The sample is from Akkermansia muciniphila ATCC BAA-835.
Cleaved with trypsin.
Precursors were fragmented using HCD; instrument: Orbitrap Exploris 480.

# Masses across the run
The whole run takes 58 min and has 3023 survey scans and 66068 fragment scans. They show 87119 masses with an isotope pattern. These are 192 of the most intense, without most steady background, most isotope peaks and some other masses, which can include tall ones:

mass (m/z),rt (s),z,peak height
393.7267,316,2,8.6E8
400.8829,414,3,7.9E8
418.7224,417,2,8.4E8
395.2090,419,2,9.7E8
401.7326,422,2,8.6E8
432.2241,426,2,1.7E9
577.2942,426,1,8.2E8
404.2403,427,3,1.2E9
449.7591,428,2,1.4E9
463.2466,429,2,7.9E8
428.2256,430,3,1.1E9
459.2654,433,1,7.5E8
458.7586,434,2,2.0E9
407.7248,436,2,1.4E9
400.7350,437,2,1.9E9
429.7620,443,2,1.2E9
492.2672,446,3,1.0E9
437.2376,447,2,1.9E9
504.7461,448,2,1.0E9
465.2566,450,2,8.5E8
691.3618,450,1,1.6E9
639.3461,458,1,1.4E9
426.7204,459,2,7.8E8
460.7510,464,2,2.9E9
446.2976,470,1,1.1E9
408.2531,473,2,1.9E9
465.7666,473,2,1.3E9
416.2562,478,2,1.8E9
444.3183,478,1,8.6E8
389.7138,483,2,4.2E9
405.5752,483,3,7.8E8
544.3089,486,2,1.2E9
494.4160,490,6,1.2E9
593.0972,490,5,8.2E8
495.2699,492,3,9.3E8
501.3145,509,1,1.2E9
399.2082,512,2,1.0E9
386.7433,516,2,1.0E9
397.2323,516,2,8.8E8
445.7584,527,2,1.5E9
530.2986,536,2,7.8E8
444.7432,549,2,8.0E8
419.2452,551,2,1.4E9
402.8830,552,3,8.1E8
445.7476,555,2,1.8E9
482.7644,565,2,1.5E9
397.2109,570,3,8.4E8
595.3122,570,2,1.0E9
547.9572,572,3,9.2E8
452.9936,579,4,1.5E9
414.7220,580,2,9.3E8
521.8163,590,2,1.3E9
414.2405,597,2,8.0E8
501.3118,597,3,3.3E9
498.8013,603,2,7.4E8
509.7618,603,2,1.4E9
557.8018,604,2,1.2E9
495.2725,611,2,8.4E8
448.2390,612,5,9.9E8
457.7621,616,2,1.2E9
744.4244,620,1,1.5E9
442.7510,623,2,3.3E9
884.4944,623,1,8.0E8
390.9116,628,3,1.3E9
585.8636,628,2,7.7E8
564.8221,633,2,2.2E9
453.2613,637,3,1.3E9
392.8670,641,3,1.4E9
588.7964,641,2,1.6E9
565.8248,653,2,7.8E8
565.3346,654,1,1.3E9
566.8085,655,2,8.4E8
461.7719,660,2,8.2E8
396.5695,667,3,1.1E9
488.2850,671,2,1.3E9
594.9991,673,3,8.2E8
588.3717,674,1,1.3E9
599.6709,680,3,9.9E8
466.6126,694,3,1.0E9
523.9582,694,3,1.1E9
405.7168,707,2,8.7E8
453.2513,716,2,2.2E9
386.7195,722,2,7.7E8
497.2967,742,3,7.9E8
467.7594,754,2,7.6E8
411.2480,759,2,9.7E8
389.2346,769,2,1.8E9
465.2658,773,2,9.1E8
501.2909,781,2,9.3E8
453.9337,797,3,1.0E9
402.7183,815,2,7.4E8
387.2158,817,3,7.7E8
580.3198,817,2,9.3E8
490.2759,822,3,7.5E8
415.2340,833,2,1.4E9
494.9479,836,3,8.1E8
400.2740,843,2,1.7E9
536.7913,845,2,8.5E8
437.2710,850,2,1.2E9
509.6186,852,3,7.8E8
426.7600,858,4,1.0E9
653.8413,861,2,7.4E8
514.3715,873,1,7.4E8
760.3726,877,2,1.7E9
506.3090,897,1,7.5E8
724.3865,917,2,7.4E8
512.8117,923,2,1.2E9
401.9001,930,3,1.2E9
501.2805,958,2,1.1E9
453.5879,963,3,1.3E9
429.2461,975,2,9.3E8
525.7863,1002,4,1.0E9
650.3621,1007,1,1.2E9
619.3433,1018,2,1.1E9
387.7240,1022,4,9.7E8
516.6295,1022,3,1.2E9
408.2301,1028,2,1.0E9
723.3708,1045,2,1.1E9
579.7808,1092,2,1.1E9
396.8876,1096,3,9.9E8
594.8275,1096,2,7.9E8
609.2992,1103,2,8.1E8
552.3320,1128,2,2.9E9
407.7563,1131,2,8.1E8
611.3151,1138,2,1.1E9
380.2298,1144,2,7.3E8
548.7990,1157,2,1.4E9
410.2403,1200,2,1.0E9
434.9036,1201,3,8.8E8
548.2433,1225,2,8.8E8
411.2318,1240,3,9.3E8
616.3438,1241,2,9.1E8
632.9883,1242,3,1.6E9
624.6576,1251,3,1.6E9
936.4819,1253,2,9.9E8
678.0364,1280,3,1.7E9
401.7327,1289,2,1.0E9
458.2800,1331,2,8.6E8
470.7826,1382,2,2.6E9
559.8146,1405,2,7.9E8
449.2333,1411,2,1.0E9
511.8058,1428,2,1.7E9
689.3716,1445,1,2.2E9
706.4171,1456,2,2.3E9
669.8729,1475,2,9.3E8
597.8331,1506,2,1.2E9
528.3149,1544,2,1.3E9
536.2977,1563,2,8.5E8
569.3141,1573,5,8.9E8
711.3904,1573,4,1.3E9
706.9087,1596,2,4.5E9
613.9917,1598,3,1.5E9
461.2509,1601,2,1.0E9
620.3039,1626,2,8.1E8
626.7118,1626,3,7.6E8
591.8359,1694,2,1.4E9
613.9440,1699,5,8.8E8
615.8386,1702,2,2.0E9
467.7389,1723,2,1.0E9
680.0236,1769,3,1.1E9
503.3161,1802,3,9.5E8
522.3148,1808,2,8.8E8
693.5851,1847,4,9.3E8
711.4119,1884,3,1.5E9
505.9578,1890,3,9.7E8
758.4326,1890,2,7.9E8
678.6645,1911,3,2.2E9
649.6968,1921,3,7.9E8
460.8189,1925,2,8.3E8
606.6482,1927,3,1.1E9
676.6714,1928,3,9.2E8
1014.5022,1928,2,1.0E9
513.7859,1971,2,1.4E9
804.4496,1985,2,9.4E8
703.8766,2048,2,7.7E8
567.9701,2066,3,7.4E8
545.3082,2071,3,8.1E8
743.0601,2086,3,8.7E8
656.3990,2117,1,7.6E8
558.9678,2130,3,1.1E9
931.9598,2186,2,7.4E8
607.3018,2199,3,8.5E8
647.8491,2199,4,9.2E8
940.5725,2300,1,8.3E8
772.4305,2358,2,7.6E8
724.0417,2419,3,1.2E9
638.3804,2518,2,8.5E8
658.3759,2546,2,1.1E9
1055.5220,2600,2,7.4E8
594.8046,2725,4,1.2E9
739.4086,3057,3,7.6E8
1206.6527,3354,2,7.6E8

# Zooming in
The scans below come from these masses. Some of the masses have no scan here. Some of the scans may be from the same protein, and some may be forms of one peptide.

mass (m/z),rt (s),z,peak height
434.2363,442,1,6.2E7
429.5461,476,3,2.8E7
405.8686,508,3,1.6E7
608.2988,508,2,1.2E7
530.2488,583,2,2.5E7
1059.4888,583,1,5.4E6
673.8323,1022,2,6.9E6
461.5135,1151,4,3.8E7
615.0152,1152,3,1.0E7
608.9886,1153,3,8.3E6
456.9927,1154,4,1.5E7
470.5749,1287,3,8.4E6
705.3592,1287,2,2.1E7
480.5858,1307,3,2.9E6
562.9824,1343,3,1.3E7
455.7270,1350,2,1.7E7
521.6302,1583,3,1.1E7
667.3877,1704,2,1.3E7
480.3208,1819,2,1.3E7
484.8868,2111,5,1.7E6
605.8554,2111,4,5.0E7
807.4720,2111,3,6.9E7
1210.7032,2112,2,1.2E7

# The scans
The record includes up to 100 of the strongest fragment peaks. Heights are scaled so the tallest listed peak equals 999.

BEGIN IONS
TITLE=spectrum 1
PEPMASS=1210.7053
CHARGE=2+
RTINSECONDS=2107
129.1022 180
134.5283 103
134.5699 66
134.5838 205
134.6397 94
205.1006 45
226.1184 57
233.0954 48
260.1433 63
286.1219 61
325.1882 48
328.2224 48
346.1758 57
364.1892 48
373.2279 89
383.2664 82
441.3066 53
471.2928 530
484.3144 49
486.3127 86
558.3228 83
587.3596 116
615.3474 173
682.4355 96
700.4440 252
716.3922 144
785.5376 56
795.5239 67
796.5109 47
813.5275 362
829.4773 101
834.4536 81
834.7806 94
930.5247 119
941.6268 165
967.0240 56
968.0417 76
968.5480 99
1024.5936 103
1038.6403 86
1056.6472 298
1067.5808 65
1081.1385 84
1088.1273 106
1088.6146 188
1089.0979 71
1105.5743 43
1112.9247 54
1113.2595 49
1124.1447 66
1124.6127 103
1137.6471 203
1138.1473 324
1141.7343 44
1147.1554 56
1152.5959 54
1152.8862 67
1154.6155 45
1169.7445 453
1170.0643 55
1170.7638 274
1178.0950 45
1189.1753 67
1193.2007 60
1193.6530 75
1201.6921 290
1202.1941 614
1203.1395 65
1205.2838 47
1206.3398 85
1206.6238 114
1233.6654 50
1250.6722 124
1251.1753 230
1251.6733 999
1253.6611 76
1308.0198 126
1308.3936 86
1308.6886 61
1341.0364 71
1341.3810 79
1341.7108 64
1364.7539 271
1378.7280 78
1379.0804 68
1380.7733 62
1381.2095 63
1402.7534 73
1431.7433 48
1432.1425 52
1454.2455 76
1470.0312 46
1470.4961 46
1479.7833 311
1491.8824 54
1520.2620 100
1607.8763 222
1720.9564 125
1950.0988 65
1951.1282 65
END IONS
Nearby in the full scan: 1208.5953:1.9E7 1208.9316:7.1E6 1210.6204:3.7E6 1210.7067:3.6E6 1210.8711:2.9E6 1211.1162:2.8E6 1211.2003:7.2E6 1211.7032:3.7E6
ID: MKLLTLLKDLPSHTLTGSPQVK - confident, 99%
Source protein: UDP-N-acetylmuramoyl-L-alanyl-D-glutamate--2,6-diaminopimelate ligase (murE, B2UPL3)
Annotated peaks:
* 471.29 = y4
* 558.32 = y5
* 615.35 = y6
* 716.39 = y7
* 829.48 = y8
* 930.52 = y9
* 1067.58 = y10
* 1154.62 = y11
* 1251.67 = y12
* 1364.75 = y13
* 1479.78 = y14
* 1607.88 = y15
* 1720.96 = y16
* 968.04 = y18++
* 1024.59 = y19++
* 1081.14 = y20++
* 260.14 = b2
* 373.23 = b3
* 486.31 = b4
* 587.36 = b5
* 700.44 = b6
* 813.53 = b7
* 941.63 = b8
* 1056.65 = b9
* 1169.74 = b10
* 1950.10 = b18
* 1088.13 = b20++
* 1137.65 = b21++
* 129.10 = y1-H2O
* 1233.67 = y12-H2O
* 682.44 = b6-H2O
* 795.52 = b7-H2O
* 796.51 = b7-NH3
* 1038.64 = b9-H2O
* 785.54 = a7
* 1141.73 = a10
* 1201.69 = prec-H2O++
* 1202.19 = prec-NH3++
* 226.12 = internal PQ
* 325.19 = internal PQV
* 328.22 = internal LLT
* 441.31 = internal LLTL
* 968.55 = y18++ 13C
* 1138.15 = b21++ 13C

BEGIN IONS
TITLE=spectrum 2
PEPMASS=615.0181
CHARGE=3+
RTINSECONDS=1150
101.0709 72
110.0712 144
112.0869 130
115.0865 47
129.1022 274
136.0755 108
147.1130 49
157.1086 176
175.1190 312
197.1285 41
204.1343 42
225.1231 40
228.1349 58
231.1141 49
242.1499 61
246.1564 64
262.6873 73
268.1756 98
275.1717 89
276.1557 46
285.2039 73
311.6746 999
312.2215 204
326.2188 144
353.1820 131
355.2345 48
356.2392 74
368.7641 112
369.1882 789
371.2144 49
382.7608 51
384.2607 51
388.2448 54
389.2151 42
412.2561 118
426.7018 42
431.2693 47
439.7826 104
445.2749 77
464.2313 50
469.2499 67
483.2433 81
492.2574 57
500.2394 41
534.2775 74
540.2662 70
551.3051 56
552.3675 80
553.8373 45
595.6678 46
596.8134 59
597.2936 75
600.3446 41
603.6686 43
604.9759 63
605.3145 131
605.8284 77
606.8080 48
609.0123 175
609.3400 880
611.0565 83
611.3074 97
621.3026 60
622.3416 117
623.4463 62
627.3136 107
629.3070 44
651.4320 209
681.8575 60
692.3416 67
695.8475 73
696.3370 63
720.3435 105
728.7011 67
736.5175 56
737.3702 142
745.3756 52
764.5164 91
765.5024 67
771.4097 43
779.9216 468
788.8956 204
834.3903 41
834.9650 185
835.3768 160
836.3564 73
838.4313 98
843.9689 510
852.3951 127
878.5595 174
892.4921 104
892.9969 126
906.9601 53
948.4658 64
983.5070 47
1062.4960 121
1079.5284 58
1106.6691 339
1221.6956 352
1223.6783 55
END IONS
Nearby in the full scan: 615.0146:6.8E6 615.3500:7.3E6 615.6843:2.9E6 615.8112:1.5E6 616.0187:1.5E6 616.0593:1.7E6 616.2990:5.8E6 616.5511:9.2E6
ID: RKPVAVINIDDAYGRR - confident, 99%
Source protein: UDP-N-acetylmuramoyl-L-alanyl-D-glutamate--2,6-diaminopimelate ligase (murE, B2UPL3)
Annotated peaks:
* 175.12 = y1
* 388.24 = y3
* 551.31 = y4
* 276.16 = y4++
* 622.34 = y5
* 311.67 = y5++
* 737.37 = y6
* 369.19 = y6++
* 852.40 = y7
* 426.70 = y7++
* 483.24 = y8++
* 1079.53 = y9
* 540.27 = y9++
* 596.81 = y10++
* 681.86 = y12++
* 779.92 = y14++
* 843.97 = y15++
* 285.20 = b2
* 552.37 = b5
* 651.43 = b6
* 326.22 = b6++
* 764.52 = b7
* 382.76 = b7++
* 878.56 = b8
* 439.78 = b8++
* 1106.67 = b10
* 553.84 = b10++
* 1221.70 = b11
* 834.97 = b15++
* 157.11 = y1-H2O
* 371.21 = y3-NH3
* 534.28 = y4-NH3
* 605.31 = y5-NH3
* 720.34 = y6-NH3
* 834.39 = y7-H2O
* 835.38 = y7-NH3
* 1062.50 = y9-NH3
* 771.41 = y14-NH3++
* 268.18 = b2-NH3
* 431.27 = b8-NH3++
* 736.52 = a7
* 609.01 = prec-H2O+++
* 609.34 = prec-NH3+++
* 197.13 = internal PV
* 228.13 = internal IN
* 112.09 = R-NH3 immonium
* 136.08 = Y immonium

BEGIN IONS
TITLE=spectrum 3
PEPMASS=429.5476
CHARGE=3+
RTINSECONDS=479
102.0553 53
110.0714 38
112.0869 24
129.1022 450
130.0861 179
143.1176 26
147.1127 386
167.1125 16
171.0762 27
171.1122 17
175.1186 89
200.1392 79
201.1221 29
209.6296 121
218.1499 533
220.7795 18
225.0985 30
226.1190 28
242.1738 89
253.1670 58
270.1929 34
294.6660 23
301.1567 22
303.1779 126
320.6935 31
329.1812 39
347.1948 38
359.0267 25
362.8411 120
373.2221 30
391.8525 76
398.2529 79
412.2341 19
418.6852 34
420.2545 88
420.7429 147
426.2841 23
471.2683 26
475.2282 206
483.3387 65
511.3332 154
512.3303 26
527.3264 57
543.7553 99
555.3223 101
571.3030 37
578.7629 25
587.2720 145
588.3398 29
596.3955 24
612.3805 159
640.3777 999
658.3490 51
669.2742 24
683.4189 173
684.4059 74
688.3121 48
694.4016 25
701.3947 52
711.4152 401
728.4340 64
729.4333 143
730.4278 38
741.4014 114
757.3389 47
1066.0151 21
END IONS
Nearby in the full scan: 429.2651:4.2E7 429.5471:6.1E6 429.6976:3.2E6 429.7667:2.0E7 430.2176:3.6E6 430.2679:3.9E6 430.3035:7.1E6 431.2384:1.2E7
ID: ISHLEC(+71.04)DSRR - possible, 40%
Source protein: UDP-N-acetylmuramoyl-L-alanyl-D-glutamate--2,6-diaminopimelate ligase (murE, B2UPL3), if the peptide is right
Annotated peaks:
* 175.12 = y1
* 209.63 = y3++
* 418.69 = y6++
* 475.23 = y7++
* 543.76 = y8++
* 362.84 = y8+++
* 587.27 = y9++
* 391.85 = y9+++
* 201.12 = b2
* 578.76 = y9-NH3++
* 102.06 = E immonium
* 110.07 = H immonium
* 112.09 = R-NH3 immonium

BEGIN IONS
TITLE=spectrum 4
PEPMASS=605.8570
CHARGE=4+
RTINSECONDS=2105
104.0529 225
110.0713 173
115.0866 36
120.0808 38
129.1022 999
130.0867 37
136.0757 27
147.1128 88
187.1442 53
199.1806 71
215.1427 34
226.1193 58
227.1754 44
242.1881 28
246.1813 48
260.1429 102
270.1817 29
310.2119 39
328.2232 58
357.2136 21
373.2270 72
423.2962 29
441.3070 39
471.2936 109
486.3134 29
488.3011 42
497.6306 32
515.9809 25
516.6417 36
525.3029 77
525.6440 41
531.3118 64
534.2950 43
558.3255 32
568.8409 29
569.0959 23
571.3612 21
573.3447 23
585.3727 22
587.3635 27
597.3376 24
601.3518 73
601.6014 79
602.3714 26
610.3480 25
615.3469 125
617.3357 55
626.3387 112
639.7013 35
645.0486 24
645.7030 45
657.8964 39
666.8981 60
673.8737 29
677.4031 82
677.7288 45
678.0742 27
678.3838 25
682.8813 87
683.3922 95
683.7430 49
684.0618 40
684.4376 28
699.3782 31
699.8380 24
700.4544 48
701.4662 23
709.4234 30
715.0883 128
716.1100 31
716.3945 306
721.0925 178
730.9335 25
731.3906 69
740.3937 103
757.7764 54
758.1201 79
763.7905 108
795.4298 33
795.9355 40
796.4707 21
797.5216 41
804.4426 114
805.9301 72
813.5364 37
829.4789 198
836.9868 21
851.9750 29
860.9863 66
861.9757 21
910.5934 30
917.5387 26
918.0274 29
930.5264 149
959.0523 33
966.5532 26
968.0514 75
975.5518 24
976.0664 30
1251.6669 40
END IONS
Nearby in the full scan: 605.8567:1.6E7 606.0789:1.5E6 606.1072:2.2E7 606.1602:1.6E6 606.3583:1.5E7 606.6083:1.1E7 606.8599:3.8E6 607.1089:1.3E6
The same neutral mass as scan 1, in a different charge state and at about the same time. Shared peaks include that scan's y4, y5, y6, y7, y8, y9, y12 and y18++.
ID: MKLLTLLKDLPSHTLTGSPQVK - confident, 99%
Source protein: UDP-N-acetylmuramoyl-L-alanyl-D-glutamate--2,6-diaminopimelate ligase (murE, B2UPL3)
Annotated peaks:
* 147.11 = y1
* 246.18 = y2
* 471.29 = y4
* 558.33 = y5
* 615.35 = y6
* 716.39 = y7
* 829.48 = y8
* 930.53 = y9
* 534.30 = y10++
* 1251.67 = y12
* 626.34 = y12++
* 682.88 = y13++
* 740.39 = y14++
* 804.44 = y15++
* 860.99 = y16++
* 968.05 = y18++
* 645.70 = y18+++
* 683.39 = y19+++
* 721.09 = y20+++
* 763.79 = y21+++
* 260.14 = b2
* 373.23 = b3
* 486.31 = b4
* 587.36 = b5
* 585.37 = b10++
* 497.63 = b13+++
* 796.47 = b14++
* 531.31 = b14+++
* 975.55 = b18++
* 129.10 = y1-H2O
* 130.09 = y1-NH3
* 357.21 = y3-NH3
* 597.34 = y6-H2O
* 617.34 = y12-H2O++
* 673.87 = y13-H2O++
* 731.39 = y14-H2O++
* 795.43 = y15-H2O++
* 795.94 = y15-NH3++
* 851.98 = y16-H2O++
* 959.05 = y18-H2O++
* 966.55 = b18-H2O++
* 601.35 = prec-H2O++++
* 601.60 = prec-NH3++++
* 199.18 = internal LL-CO
* 226.12 = internal PQ
* 227.18 = internal LL
* 242.19 = internal KL
* 310.21 = internal LLT-H2O
* 328.22 = internal LLT
* 441.31 = internal LLTL
* 104.05 = M immonium
* 110.07 = H immonium

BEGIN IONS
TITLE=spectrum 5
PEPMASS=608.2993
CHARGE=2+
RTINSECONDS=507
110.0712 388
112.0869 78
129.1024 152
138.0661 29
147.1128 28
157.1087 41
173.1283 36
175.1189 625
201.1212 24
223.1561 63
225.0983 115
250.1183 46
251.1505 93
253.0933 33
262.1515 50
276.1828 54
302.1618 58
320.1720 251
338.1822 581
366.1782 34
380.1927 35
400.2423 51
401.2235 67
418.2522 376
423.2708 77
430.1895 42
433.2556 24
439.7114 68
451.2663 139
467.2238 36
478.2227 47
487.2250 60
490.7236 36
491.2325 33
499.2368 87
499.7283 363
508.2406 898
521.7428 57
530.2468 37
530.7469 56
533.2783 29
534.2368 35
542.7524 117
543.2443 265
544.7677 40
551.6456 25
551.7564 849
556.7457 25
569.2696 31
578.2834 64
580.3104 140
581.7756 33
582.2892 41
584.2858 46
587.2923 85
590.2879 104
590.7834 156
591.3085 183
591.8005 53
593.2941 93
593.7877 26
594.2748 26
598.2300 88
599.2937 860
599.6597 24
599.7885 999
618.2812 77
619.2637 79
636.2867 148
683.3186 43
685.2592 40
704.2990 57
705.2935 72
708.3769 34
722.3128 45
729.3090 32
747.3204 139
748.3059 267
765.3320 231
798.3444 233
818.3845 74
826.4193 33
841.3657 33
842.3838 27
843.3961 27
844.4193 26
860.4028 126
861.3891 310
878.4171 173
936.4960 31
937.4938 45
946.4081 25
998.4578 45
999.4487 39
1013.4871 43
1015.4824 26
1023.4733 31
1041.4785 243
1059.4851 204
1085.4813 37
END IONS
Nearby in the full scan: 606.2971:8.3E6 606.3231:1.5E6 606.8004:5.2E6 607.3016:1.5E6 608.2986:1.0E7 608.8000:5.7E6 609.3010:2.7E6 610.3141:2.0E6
ID: ISHLECDSRR - confident, 99%
Source protein: UDP-N-acetylmuramoyl-L-alanyl-D-glutamate--2,6-diaminopimelate ligase (murE, B2UPL3)
Annotated peaks:
* 175.12 = y1
* 418.25 = y3
* 533.28 = y4
* 636.29 = y5
* 765.33 = y6
* 878.42 = y7
* 439.71 = y7++
* 1015.48 = y8
* 508.24 = y8++
* 551.76 = y9++
* 201.12 = b2
* 338.18 = b3
* 451.27 = b4
* 580.31 = b5
* 683.32 = b6
* 798.34 = b7
* 1041.48 = b9
* 157.11 = y1-H2O
* 400.24 = y3-H2O
* 401.22 = y3-NH3
* 618.28 = y5-H2O
* 619.26 = y5-NH3
* 747.32 = y6-H2O
* 748.31 = y6-NH3
* 860.40 = y7-H2O
* 861.39 = y7-NH3
* 499.24 = y8-H2O++
* 499.73 = y8-NH3++
* 1085.48 = y9-NH3
* 542.75 = y9-H2O++
* 543.24 = y9-NH3++
* 320.17 = b3-H2O
* 433.26 = b4-H2O
* 1023.47 = b9-H2O
* 173.13 = a2
* 423.27 = a4
* 1013.49 = a9
* 599.29 = prec-H2O++
* 599.79 = prec-NH3++
* 223.16 = internal HL-CO
* 225.10 = internal SH
* 251.15 = internal HL
* 380.19 = internal HLE
* 467.22 = internal SHLE
* 110.07 = H immonium
* 112.09 = R-NH3 immonium

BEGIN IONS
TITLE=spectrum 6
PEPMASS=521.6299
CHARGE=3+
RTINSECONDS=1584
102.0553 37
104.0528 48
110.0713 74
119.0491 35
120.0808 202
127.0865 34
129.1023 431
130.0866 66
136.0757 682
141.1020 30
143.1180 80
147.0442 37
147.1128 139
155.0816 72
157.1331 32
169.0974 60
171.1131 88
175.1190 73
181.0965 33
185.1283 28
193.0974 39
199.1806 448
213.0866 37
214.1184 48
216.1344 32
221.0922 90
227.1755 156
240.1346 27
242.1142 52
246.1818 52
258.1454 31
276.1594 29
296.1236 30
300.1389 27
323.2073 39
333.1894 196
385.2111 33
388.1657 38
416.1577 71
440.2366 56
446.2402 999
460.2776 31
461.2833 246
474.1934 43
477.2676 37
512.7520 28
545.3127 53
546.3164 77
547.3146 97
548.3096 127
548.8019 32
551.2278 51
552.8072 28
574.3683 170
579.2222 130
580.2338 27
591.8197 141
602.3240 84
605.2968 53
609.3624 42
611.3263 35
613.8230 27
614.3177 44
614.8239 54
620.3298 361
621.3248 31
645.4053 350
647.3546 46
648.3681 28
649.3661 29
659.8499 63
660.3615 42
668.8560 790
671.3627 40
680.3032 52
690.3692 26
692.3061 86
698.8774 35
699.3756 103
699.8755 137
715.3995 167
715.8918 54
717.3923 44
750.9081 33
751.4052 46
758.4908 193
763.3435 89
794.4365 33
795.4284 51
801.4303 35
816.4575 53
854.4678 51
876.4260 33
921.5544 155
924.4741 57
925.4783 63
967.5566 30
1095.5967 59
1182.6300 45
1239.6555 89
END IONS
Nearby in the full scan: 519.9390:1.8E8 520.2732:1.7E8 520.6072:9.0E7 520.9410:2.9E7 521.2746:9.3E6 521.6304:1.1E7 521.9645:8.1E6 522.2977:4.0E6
ID: ILPGSC(+71.04)YIALKGTR - probable, 90%
Source protein: UDP-N-acetylmuramoyl-L-alanyl-D-glutamate--2,6-diaminopimelate ligase (murE, B2UPL3)
Annotated peaks:
* 175.12 = y1
* 333.19 = y3
* 461.28 = y4
* 574.37 = y5
* 645.41 = y6
* 323.21 = y6++
* 758.49 = y7
* 921.55 = y8
* 1095.60 = y9
* 1182.63 = y10
* 591.82 = y10++
* 1239.66 = y11
* 620.33 = y11++
* 668.86 = y12++
* 446.24 = y12+++
* 227.18 = b2
* 611.33 = y11-H2O++
* 659.85 = y12-H2O++
* 199.18 = a2
* 127.09 = internal PG-CO
* 155.08 = internal PG
* 157.13 = internal IA-CO
* 185.13 = internal IA
* 242.11 = internal PGS
* 416.16 = internal PGSC(+71.04)
* 579.22 = internal PGSC(+71.04)Y
* 692.31 = internal PGSC(+71.04)YI
* 136.08 = Y immonium

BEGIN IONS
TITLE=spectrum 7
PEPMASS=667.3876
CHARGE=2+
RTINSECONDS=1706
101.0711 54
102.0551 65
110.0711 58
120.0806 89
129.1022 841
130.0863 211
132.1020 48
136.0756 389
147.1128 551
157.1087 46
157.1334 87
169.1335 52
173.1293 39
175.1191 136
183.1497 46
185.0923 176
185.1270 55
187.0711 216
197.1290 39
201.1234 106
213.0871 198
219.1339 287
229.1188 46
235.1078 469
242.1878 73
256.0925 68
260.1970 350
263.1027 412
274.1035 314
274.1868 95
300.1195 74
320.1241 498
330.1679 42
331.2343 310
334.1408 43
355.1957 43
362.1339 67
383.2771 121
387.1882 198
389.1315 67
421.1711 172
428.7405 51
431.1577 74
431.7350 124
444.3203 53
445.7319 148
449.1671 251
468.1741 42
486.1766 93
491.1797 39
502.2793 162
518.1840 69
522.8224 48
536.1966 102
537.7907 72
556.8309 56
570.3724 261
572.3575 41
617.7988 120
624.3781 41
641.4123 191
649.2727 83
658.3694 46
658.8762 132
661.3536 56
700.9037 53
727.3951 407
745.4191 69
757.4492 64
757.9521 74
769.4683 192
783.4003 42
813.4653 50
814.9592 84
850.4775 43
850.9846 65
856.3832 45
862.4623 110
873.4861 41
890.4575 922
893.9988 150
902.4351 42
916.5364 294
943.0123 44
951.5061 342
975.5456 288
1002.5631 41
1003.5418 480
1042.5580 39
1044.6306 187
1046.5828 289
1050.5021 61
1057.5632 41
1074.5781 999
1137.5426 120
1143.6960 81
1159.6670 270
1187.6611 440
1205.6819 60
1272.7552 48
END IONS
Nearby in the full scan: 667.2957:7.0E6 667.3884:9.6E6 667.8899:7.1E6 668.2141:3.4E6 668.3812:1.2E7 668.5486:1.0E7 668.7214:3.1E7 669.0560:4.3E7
ID: RILPGSCYIALK - confident, 99%
Source protein: UDP-N-acetylmuramoyl-L-alanyl-D-glutamate--2,6-diaminopimelate ligase (murE, B2UPL3)
Annotated peaks:
* 147.11 = y1
* 260.20 = y2
* 331.23 = y3
* 444.32 = y4
* 951.51 = y9
* 383.28 = b3
* 624.38 = b6
* 727.40 = b7
* 890.46 = b8
* 445.73 = b8++
* 1003.54 = b9
* 502.28 = b9++
* 1074.58 = b10
* 537.79 = b10++
* 1187.66 = b11
* 129.10 = y1-H2O
* 130.09 = y1-NH3
* 242.19 = y2-H2O
* 355.20 = b7-H2O++
* 862.46 = a8
* 975.55 = a9
* 1046.58 = a10
* 1159.67 = a11
* 658.88 = prec-NH3++
* 157.13 = internal IA-CO
* 185.13 = internal IA
* 136.08 = Y immonium

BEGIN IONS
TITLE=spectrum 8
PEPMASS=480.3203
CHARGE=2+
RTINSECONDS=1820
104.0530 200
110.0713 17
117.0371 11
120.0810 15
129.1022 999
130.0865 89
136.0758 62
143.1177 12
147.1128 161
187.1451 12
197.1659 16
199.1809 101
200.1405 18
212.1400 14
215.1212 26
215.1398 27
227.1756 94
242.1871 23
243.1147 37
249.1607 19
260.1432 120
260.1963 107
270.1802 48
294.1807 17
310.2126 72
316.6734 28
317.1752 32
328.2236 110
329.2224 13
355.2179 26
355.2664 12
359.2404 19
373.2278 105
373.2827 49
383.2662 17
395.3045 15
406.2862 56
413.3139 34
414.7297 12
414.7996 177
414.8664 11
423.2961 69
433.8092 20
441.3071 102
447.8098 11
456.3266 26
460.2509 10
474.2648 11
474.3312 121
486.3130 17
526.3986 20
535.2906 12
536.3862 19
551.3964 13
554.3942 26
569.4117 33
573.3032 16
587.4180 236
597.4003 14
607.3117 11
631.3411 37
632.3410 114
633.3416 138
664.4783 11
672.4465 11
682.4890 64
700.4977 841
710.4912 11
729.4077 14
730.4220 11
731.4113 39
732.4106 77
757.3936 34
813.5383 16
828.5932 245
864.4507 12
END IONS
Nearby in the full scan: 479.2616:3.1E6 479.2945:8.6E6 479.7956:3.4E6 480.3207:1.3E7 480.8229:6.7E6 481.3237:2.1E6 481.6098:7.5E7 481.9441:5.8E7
Against scan 1, this peptide measures about 1460.77 Da lighter. The peaks in common include that scan's b2, b3, b4 and b7.
ID: MKLLTLLK - confident, 99%
Source protein: UDP-N-acetylmuramoyl-L-alanyl-D-glutamate--2,6-diaminopimelate ligase (murE, B2UPL3)
Annotated peaks:
* 147.11 = y1
* 260.20 = y2
* 373.28 = y3
* 474.33 = y4
* 587.42 = y5
* 700.50 = y6
* 828.59 = y7
* 414.80 = y7++
* 260.14 = b2
* 373.23 = b3
* 486.31 = b4
* 294.18 = b5++
* 813.54 = b7
* 129.10 = y1-H2O
* 130.09 = y1-NH3
* 242.19 = y2-H2O
* 456.33 = y4-H2O
* 569.41 = y5-H2O
* 682.49 = y6-H2O
* 406.29 = y7-NH3++
* 243.11 = b2-NH3
* 355.22 = b3-H2O
* 187.15 = internal LT-CO
* 199.18 = internal LL-CO
* 215.14 = internal LT
* 227.18 = internal LL
* 310.21 = internal LLT-H2O
* 328.22 = internal LLT
* 441.31 = internal LLTL
* 104.05 = M immonium

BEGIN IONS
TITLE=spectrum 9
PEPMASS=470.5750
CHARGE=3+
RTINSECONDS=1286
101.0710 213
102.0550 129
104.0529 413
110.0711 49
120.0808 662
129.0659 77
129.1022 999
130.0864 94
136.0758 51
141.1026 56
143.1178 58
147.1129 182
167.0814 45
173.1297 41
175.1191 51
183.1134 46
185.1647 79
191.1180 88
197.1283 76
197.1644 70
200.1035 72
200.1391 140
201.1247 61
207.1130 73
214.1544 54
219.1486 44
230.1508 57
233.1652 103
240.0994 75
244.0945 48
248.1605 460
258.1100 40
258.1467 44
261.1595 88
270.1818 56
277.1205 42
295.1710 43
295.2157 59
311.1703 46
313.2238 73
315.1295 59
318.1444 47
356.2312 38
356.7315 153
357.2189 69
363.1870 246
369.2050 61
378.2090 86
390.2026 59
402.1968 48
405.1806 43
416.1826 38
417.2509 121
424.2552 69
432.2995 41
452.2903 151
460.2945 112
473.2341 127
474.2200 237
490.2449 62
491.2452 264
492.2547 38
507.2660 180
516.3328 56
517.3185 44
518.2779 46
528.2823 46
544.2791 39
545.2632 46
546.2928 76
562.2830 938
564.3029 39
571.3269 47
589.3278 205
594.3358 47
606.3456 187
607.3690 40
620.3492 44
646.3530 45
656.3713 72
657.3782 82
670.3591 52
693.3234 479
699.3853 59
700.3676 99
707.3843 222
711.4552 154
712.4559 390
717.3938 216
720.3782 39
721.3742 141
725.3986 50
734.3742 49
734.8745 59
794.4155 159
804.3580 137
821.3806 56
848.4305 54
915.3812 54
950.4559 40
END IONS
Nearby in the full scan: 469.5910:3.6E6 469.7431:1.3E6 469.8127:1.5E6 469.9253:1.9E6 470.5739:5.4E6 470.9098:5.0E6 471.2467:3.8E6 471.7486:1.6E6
ID: AKLFEQMAQDTK - confident, 99%
Source protein: UDP-N-acetylmuramoyl-L-alanyl-D-glutamate--2,6-diaminopimelate ligase (murE, B2UPL3)
Annotated peaks:
* 147.11 = y1
* 248.16 = y2
* 363.19 = y3
* 491.25 = y4
* 562.28 = y5
* 693.32 = y6
* 821.38 = y7
* 200.14 = b2
* 313.22 = b3
* 460.29 = b4
* 295.17 = b5++
* 717.39 = b6
* 848.43 = b7
* 129.10 = y1-H2O
* 130.09 = y1-NH3
* 230.15 = y2-H2O
* 473.23 = y4-H2O
* 474.22 = y4-NH3
* 804.36 = y7-NH3
* 183.11 = b2-NH3
* 295.22 = b3-H2O
* 571.33 = b5-H2O
* 699.39 = b6-H2O
* 700.37 = b6-NH3
* 432.30 = a4
* 200.10 = internal AQ
* 233.17 = internal LF-CO
* 240.10 = internal EQ-H2O
* 244.09 = internal QD
* 258.11 = internal EQ
* 261.16 = internal LF
* 277.12 = internal FE
* 315.13 = internal AQD
* 390.20 = internal LFE
* 101.07 = Q immonium
* 102.06 = E immonium
* 104.05 = M immonium
* 120.08 = F immonium

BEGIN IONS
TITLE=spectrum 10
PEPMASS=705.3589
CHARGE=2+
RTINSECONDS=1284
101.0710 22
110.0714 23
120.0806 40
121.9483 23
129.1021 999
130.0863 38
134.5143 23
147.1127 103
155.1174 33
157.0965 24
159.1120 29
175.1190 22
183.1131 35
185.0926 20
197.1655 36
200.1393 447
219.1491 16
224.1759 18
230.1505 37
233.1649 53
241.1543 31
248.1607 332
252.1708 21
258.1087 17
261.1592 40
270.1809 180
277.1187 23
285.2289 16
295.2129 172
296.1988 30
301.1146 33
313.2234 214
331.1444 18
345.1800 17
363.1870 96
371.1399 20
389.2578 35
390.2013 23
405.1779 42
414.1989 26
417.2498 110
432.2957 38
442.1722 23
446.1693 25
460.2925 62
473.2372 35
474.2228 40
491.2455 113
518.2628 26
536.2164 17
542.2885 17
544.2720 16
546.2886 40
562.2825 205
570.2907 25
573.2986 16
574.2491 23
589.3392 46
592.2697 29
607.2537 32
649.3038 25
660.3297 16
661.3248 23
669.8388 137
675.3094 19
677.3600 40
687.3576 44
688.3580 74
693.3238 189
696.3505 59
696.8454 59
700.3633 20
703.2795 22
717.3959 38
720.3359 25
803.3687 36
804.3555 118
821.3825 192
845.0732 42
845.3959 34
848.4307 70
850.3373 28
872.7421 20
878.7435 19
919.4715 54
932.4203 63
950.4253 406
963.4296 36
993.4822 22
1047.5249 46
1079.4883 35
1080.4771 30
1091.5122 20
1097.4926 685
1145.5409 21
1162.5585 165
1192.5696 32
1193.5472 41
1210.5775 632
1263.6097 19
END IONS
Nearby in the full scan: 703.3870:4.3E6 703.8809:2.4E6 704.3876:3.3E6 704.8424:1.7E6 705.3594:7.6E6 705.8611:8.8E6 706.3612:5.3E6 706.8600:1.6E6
Same neutral mass as scan 9, in a different charge state and at about the same time. Recurring here: scan 9's b7, y1, y2, y3, y4, y5, y6 and y7.
ID: AKLFEQMAQDTK - confident, 99%
Source protein: UDP-N-acetylmuramoyl-L-alanyl-D-glutamate--2,6-diaminopimelate ligase (murE, B2UPL3)
Annotated peaks:
* 147.11 = y1
* 248.16 = y2
* 363.19 = y3
* 491.25 = y4
* 562.28 = y5
* 693.32 = y6
* 821.38 = y7
* 950.43 = y8
* 1097.49 = y9
* 1210.58 = y10
* 669.84 = y11++
* 200.14 = b2
* 313.22 = b3
* 460.29 = b4
* 589.34 = b5
* 717.40 = b6
* 848.43 = b7
* 919.47 = b8
* 1047.52 = b9
* 1162.56 = b10
* 1263.61 = b11
* 129.10 = y1-H2O
* 130.09 = y1-NH3
* 230.15 = y2-H2O
* 345.18 = y3-H2O
* 473.24 = y4-H2O
* 474.22 = y4-NH3
* 544.27 = y5-H2O
* 675.31 = y6-H2O
* 803.37 = y7-H2O
* 804.36 = y7-NH3
* 932.42 = y8-H2O
* 1079.49 = y9-H2O
* 1192.57 = y10-H2O
* 1193.55 = y10-NH3
* 661.32 = y11-NH3++
* 183.11 = b2-NH3
* 295.21 = b3-H2O
* 296.20 = b3-NH3
* 700.36 = b6-NH3
* 285.23 = a3
* 432.30 = a4
* 696.35 = prec-H2O++
* 696.85 = prec-NH3++
* 233.16 = internal LF-CO
* 258.11 = internal EQ
* 261.16 = internal LF
* 277.12 = internal FE
* 331.14 = internal QMA
* 389.26 = internal KLF
* 390.20 = internal LFE
* 405.18 = internal FEQ
* 446.17 = internal MAQD
* 518.26 = internal LFEQ
* 536.22 = internal FEQM
* 101.07 = Q immonium
* 120.08 = F immonium

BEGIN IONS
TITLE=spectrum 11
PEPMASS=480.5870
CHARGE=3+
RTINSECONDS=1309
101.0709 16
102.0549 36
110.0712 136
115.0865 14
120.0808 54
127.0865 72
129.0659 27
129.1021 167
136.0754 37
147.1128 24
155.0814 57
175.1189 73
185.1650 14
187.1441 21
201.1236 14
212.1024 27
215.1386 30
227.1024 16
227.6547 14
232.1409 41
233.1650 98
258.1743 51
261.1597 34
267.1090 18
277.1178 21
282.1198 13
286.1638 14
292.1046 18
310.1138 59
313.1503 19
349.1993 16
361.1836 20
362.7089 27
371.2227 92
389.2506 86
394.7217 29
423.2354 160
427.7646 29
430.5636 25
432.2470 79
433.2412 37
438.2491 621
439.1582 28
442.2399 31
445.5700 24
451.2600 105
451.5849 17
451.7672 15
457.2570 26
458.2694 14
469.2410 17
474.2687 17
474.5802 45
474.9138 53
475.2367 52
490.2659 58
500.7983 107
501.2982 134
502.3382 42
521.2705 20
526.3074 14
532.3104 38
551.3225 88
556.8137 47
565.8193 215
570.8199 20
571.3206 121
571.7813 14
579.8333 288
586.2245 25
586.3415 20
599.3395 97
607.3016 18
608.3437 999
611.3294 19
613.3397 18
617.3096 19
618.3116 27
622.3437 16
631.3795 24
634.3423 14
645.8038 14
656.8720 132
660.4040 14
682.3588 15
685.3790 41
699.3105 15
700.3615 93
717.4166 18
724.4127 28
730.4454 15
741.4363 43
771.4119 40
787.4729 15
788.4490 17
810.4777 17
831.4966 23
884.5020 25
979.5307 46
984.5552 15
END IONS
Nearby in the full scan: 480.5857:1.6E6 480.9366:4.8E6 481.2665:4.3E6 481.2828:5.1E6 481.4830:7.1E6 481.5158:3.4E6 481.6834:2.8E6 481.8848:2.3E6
ID: DGHEFIPEAIRR - confident, 99%
Source protein: UDP-N-acetylmuramoyl-L-alanyl-D-glutamate--2,6-diaminopimelate ligase (murE, B2UPL3)
Annotated peaks:
* 175.12 = y1
* 258.17 = y4++
* 741.44 = y6
* 371.22 = y6++
* 427.76 = y7++
* 501.30 = y8++
* 565.82 = y9++
* 634.34 = y10++
* 423.24 = y10+++
* 442.24 = y11+++
* 310.11 = b3
* 439.16 = b4
* 586.22 = b5
* 699.31 = b6
* 724.41 = y6-NH3
* 362.71 = y6-NH3++
* 984.56 = y8-NH3
* 556.81 = y9-H2O++
* 292.10 = b3-H2O
* 282.12 = a3
* 474.58 = prec-H2O+++
* 474.91 = prec-NH3+++
* 102.05 = E immonium
* 110.07 = H immonium
* 120.08 = F immonium

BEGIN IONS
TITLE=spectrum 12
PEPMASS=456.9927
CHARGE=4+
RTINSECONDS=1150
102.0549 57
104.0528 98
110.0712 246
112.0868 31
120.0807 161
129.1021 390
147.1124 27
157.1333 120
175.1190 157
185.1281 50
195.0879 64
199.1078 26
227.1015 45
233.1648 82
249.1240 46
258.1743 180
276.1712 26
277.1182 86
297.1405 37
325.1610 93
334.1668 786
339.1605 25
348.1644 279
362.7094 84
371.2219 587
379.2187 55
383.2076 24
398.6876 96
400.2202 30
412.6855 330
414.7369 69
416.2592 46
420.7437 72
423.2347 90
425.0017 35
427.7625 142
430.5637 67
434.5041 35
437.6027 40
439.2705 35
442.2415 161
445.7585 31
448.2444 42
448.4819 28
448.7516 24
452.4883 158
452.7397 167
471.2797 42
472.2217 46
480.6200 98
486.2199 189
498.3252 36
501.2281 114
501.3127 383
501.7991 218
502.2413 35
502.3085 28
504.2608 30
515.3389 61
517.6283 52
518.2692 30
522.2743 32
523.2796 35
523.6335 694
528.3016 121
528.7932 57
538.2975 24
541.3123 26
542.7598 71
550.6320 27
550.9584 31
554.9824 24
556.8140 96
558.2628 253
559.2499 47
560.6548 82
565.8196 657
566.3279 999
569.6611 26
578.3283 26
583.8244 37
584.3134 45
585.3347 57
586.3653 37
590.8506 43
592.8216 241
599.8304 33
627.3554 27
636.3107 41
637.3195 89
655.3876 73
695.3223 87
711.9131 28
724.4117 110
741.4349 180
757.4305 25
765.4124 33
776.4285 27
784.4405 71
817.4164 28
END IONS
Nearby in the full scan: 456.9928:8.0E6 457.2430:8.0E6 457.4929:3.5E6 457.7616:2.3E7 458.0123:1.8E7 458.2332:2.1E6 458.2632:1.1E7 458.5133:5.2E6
Against scan 11, the neutral mass is about 385.20 Da heavier. Shared peaks include scan 11's y1, y4++, y6, y6++, y7++, y9++, y10+++ and y11+++. Shifted by that mass: that scan's b3 to 695.32 (b7 here).
ID: GTRADGHEFIPEAIRR - confident, 99%
Source protein: UDP-N-acetylmuramoyl-L-alanyl-D-glutamate--2,6-diaminopimelate ligase (murE, B2UPL3)
Annotated peaks:
* 175.12 = y1
* 515.34 = y4
* 258.17 = y4++
* 741.43 = y6
* 371.22 = y6++
* 427.76 = y7++
* 565.82 = y9++
* 423.23 = y10+++
* 442.24 = y11+++
* 504.26 = y13+++
* 558.26 = b6
* 695.32 = b7
* 348.16 = b7++
* 412.69 = b8++
* 486.22 = b9++
* 542.76 = b10++
* 627.36 = y5-NH3
* 724.41 = y6-NH3
* 362.71 = y6-NH3++
* 556.81 = y9-H2O++
* 339.16 = b7-H2O++
* 452.49 = prec-H2O++++
* 452.74 = prec-NH3++++
* 102.05 = E immonium
* 110.07 = H immonium
* 112.09 = R-NH3 immonium
* 120.08 = F immonium

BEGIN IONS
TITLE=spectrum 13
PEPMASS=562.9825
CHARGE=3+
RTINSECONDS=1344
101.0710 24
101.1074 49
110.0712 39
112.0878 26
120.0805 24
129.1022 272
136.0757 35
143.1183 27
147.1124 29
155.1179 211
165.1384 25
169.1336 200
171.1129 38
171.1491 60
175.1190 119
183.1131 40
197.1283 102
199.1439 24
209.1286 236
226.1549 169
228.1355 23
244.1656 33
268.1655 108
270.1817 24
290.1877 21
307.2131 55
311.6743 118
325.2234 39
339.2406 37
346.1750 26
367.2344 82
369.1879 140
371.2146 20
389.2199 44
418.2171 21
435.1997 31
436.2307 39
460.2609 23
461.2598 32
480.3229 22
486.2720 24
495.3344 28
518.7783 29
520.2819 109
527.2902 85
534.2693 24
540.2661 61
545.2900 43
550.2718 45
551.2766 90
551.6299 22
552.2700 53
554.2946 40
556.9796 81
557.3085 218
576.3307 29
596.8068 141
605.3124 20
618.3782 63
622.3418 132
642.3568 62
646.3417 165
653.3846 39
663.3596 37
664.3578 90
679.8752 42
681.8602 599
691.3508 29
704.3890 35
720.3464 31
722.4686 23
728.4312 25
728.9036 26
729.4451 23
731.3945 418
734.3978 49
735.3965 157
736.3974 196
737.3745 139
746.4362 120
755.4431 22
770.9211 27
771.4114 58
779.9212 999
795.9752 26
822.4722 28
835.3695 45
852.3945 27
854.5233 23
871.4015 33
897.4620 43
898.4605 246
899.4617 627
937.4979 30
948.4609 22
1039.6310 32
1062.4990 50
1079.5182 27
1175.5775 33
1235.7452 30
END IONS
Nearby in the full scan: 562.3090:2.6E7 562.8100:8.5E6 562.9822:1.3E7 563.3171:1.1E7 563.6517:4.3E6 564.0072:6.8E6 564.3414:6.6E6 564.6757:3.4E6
Compared with scan 2, this peptide measures about 156.11 Da lighter. Shared peaks include scan 2's y6, y6++, y7, y9, y9++, y10++, y12++ and y14++. Shifted by that mass: scan 2's b6 to 495.33 (b5 here).
ID: KPVAVINIDDAYGRR - confident, 99%
Source protein: UDP-N-acetylmuramoyl-L-alanyl-D-glutamate--2,6-diaminopimelate ligase (murE, B2UPL3)
Annotated peaks:
* 175.12 = y1
* 622.34 = y5
* 311.67 = y5++
* 737.37 = y6
* 369.19 = y6++
* 852.39 = y7
* 1079.52 = y9
* 540.27 = y9++
* 596.81 = y10++
* 646.34 = y11++
* 681.86 = y12++
* 731.39 = y13++
* 779.92 = y14++
* 520.28 = y14+++
* 226.15 = b2
* 325.22 = b3
* 495.33 = b5
* 371.21 = y3-NH3
* 605.31 = y5-NH3
* 720.35 = y6-NH3
* 835.37 = y7-NH3
* 948.46 = y8-NH3
* 1062.50 = y9-NH3
* 1175.58 = y10-NH3
* 770.92 = y14-H2O++
* 771.41 = y14-NH3++
* 209.13 = b2-NH3
* 307.21 = b3-H2O
* 101.11 = a1
* 556.98 = prec-H2O+++
* 557.31 = prec-NH3+++
* 143.12 = internal VA-CO
* 169.13 = internal PV-CO
* 171.11 = internal VA
* 197.13 = internal PV
* 228.14 = internal IN
* 268.17 = internal PVA
* 270.18 = internal VAV
* 367.23 = internal PVAV
* 112.09 = R-NH3 immonium
* 136.08 = Y immonium

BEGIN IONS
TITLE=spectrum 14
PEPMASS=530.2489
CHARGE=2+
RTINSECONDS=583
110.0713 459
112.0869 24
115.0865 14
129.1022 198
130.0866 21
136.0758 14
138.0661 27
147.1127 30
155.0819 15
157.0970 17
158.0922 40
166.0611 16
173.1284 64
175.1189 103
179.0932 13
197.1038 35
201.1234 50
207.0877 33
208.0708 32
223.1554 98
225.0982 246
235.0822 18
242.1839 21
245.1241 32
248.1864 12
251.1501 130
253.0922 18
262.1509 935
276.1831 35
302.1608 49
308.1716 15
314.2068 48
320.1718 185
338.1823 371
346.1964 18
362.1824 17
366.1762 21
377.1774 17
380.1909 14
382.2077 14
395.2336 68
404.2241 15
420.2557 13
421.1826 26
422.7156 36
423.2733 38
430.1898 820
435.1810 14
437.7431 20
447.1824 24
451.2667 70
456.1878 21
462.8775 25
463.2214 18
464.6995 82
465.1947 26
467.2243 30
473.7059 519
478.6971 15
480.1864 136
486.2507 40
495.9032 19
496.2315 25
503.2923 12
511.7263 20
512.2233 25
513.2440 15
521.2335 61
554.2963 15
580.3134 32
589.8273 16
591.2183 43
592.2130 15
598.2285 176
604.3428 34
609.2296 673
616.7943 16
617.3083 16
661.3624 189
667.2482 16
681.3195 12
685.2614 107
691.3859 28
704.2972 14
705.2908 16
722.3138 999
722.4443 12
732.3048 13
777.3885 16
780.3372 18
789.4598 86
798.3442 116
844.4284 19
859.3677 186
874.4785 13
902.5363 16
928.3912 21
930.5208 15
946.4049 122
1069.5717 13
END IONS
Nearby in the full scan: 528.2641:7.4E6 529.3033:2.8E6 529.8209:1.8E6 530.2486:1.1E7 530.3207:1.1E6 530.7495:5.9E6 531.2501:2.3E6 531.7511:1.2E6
Relative to scan 5, the neutral mass is about 156.10 Da lighter. The peaks in common include scan 5's b2, b3, b4, b5, b7 and y1. Moved by the same mass: that scan's y3 to 262.15 (y2 here), y4 to 377.18 (y3 here), y5 to 480.19 (y4 here), y6 to 609.23 (y5 here), y7 to 722.31 (y6 here).
ID: ISHLECDSR - confident, 99%
Source protein: UDP-N-acetylmuramoyl-L-alanyl-D-glutamate--2,6-diaminopimelate ligase (murE, B2UPL3)
Annotated peaks:
* 175.12 = y1
* 262.15 = y2
* 377.18 = y3
* 480.19 = y4
* 609.23 = y5
* 722.31 = y6
* 859.37 = y7
* 430.19 = y7++
* 946.40 = y8
* 473.71 = y8++
* 201.12 = b2
* 338.18 = b3
* 451.27 = b4
* 580.31 = b5
* 798.34 = b7
* 158.09 = y1-NH3
* 245.12 = y2-NH3
* 591.22 = y5-H2O
* 704.30 = y6-H2O
* 705.29 = y6-NH3
* 421.18 = y7-H2O++
* 928.39 = y8-H2O
* 464.70 = y8-H2O++
* 465.19 = y8-NH3++
* 320.17 = b3-H2O
* 780.34 = b7-H2O
* 173.13 = a2
* 423.27 = a4
* 197.10 = internal SH-CO
* 207.09 = internal SH-H2O
* 223.16 = internal HL-CO
* 225.10 = internal SH
* 251.15 = internal HL
* 362.18 = internal HLE-H2O
* 380.19 = internal HLE
* 467.22 = internal SHLE
* 110.07 = H immonium
* 112.09 = R-NH3 immonium

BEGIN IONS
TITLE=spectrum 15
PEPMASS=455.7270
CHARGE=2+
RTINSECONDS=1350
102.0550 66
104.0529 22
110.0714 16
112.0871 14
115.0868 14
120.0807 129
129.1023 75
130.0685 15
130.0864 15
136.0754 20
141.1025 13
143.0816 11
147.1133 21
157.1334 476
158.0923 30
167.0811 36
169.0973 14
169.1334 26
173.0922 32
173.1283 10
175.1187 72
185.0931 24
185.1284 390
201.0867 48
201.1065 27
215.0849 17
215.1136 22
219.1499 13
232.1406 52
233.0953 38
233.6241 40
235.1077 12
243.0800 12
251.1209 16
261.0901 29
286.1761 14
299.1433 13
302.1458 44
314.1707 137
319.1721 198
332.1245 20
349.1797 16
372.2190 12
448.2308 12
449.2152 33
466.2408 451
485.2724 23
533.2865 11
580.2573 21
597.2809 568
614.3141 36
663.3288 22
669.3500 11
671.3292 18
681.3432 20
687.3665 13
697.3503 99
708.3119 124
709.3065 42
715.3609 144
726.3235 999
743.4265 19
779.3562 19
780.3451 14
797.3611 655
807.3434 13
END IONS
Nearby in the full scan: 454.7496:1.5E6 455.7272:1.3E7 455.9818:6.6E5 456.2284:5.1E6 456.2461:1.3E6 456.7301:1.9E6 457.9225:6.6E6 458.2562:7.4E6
ID: LAEMFSGR - confident, 99%
Source protein: UDP-N-acetylmuramoyl-L-alanyl-D-glutamate--2,6-diaminopimelate ligase (murE, B2UPL3)
Annotated peaks:
* 175.12 = y1
* 232.14 = y2
* 319.17 = y3
* 466.24 = y4
* 233.62 = y4++
* 597.28 = y5
* 299.14 = y5++
* 726.32 = y6
* 797.36 = y7
* 185.13 = b2
* 314.17 = b3
* 158.09 = y1-NH3
* 215.11 = y2-NH3
* 302.15 = y3-NH3
* 448.23 = y4-H2O
* 449.22 = y4-NH3
* 580.26 = y5-NH3
* 708.31 = y6-H2O
* 779.36 = y7-H2O
* 157.13 = a2
* 286.18 = a3
* 173.09 = internal AE-CO
* 201.09 = internal AE
* 233.10 = internal EM-CO
* 235.11 = internal FS
* 243.08 = internal EM-H2O
* 261.09 = internal EM
* 332.12 = internal AEM
* 102.06 = E immonium
* 104.05 = M immonium
* 112.09 = R-NH3 immonium
* 120.08 = F immonium

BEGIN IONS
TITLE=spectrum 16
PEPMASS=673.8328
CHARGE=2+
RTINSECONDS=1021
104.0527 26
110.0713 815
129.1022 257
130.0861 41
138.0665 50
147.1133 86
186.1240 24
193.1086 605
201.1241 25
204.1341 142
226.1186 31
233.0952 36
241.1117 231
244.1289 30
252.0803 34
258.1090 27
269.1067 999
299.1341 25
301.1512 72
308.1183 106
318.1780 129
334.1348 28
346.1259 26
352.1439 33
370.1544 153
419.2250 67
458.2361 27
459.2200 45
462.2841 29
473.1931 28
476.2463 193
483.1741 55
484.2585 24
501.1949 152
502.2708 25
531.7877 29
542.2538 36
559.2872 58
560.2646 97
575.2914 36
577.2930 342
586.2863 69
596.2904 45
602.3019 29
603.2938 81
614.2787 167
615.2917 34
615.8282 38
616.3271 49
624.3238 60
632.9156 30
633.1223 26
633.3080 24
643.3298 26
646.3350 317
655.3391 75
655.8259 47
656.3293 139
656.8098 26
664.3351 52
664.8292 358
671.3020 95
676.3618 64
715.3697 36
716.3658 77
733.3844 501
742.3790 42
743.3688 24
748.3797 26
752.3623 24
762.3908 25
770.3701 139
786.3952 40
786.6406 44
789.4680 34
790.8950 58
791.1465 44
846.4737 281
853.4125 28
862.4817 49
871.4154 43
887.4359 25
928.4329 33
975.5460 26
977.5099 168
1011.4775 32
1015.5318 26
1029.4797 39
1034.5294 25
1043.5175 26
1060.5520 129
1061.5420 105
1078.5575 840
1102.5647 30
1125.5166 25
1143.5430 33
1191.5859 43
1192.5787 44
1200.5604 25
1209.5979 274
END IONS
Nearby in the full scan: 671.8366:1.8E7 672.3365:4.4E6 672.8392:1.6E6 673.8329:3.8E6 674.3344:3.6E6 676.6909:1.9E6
ID: HMTMIGVTGTNGK - confident, 99%
Source protein: UDP-N-acetylmuramoyl-L-alanyl-D-glutamate--2,6-diaminopimelate ligase (murE, B2UPL3)
Annotated peaks:
* 147.11 = y1
* 204.13 = y2
* 318.18 = y3
* 419.23 = y4
* 476.25 = y5
* 577.29 = y6
* 676.36 = y7
* 733.38 = y8
* 846.47 = y9
* 977.51 = y10
* 1078.56 = y11
* 1209.60 = y12
* 269.11 = b2
* 370.15 = b3
* 501.19 = b4
* 614.28 = b5
* 671.30 = b6
* 770.37 = b7
* 871.42 = b8
* 928.43 = b9
* 1029.48 = b10
* 1200.56 = b12
* 129.10 = y1-H2O
* 130.09 = y1-NH3
* 186.12 = y2-H2O
* 301.15 = y3-NH3
* 458.24 = y5-H2O
* 459.22 = y5-NH3
* 559.29 = y6-H2O
* 560.26 = y6-NH3
* 715.37 = y8-H2O
* 1060.55 = y11-H2O
* 1191.59 = y12-H2O
* 1192.58 = y12-NH3
* 352.14 = b3-H2O
* 752.36 = b7-H2O
* 853.41 = b8-H2O
* 1011.48 = b10-H2O
* 1125.52 = b11-H2O
* 241.11 = a2
* 586.29 = a5
* 742.38 = a7
* 664.83 = prec-H2O++
* 201.12 = internal VT
* 233.10 = internal MT
* 104.05 = M immonium
* 110.07 = H immonium

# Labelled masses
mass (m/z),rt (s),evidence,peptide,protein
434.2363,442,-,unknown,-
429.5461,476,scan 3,ISHLEC(+71.04)DSRR (only a guess),"murE, if the peptide is right"
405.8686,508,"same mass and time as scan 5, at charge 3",ISHLECDSRR,murE
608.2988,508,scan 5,ISHLECDSRR,murE
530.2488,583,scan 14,ISHLECDSR,murE
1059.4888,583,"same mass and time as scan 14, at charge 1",ISHLECDSR,murE
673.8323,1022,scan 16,HMTMIGVTGTNGK,murE
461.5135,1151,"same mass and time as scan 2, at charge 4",RKPVAVINIDDAYGRR,murE
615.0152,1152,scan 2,RKPVAVINIDDAYGRR,murE
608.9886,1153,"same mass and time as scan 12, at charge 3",GTRADGHEFIPEAIRR,murE
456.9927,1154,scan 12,GTRADGHEFIPEAIRR,murE
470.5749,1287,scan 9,AKLFEQMAQDTK,murE
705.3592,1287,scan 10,AKLFEQMAQDTK,murE
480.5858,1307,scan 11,DGHEFIPEAIRR,murE
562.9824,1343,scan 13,KPVAVINIDDAYGRR,murE
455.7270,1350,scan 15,LAEMFSGR,murE
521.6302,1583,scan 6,ILPGSC(+71.04)YIALKGTR,murE
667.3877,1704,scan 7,RILPGSCYIALK,murE
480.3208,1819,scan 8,MKLLTLLK,murE
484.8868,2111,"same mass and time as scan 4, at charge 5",MKLLTLLKDLPSHTLTGSPQVK,murE
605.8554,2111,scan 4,MKLLTLLKDLPSHTLTGSPQVK,murE
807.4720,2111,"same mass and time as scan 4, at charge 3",MKLLTLLKDLPSHTLTGSPQVK,murE
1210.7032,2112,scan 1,MKLLTLLKDLPSHTLTGSPQVK,murE

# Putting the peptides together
- Scans 1, 2, 4, 5, 6, 7, 8, 9, 10, 11, 12, 13, 14, 15 and 16: 13 peptides of UDP-N-acetylmuramoyl-L-alanyl-D-glutamate--2,6-diaminopimelate ligase (murE, B2UPL3). These scans cover residues 1-59, 105-117, 223-234 and 237-260 of its 501 residues. Scan 3 may belong here too.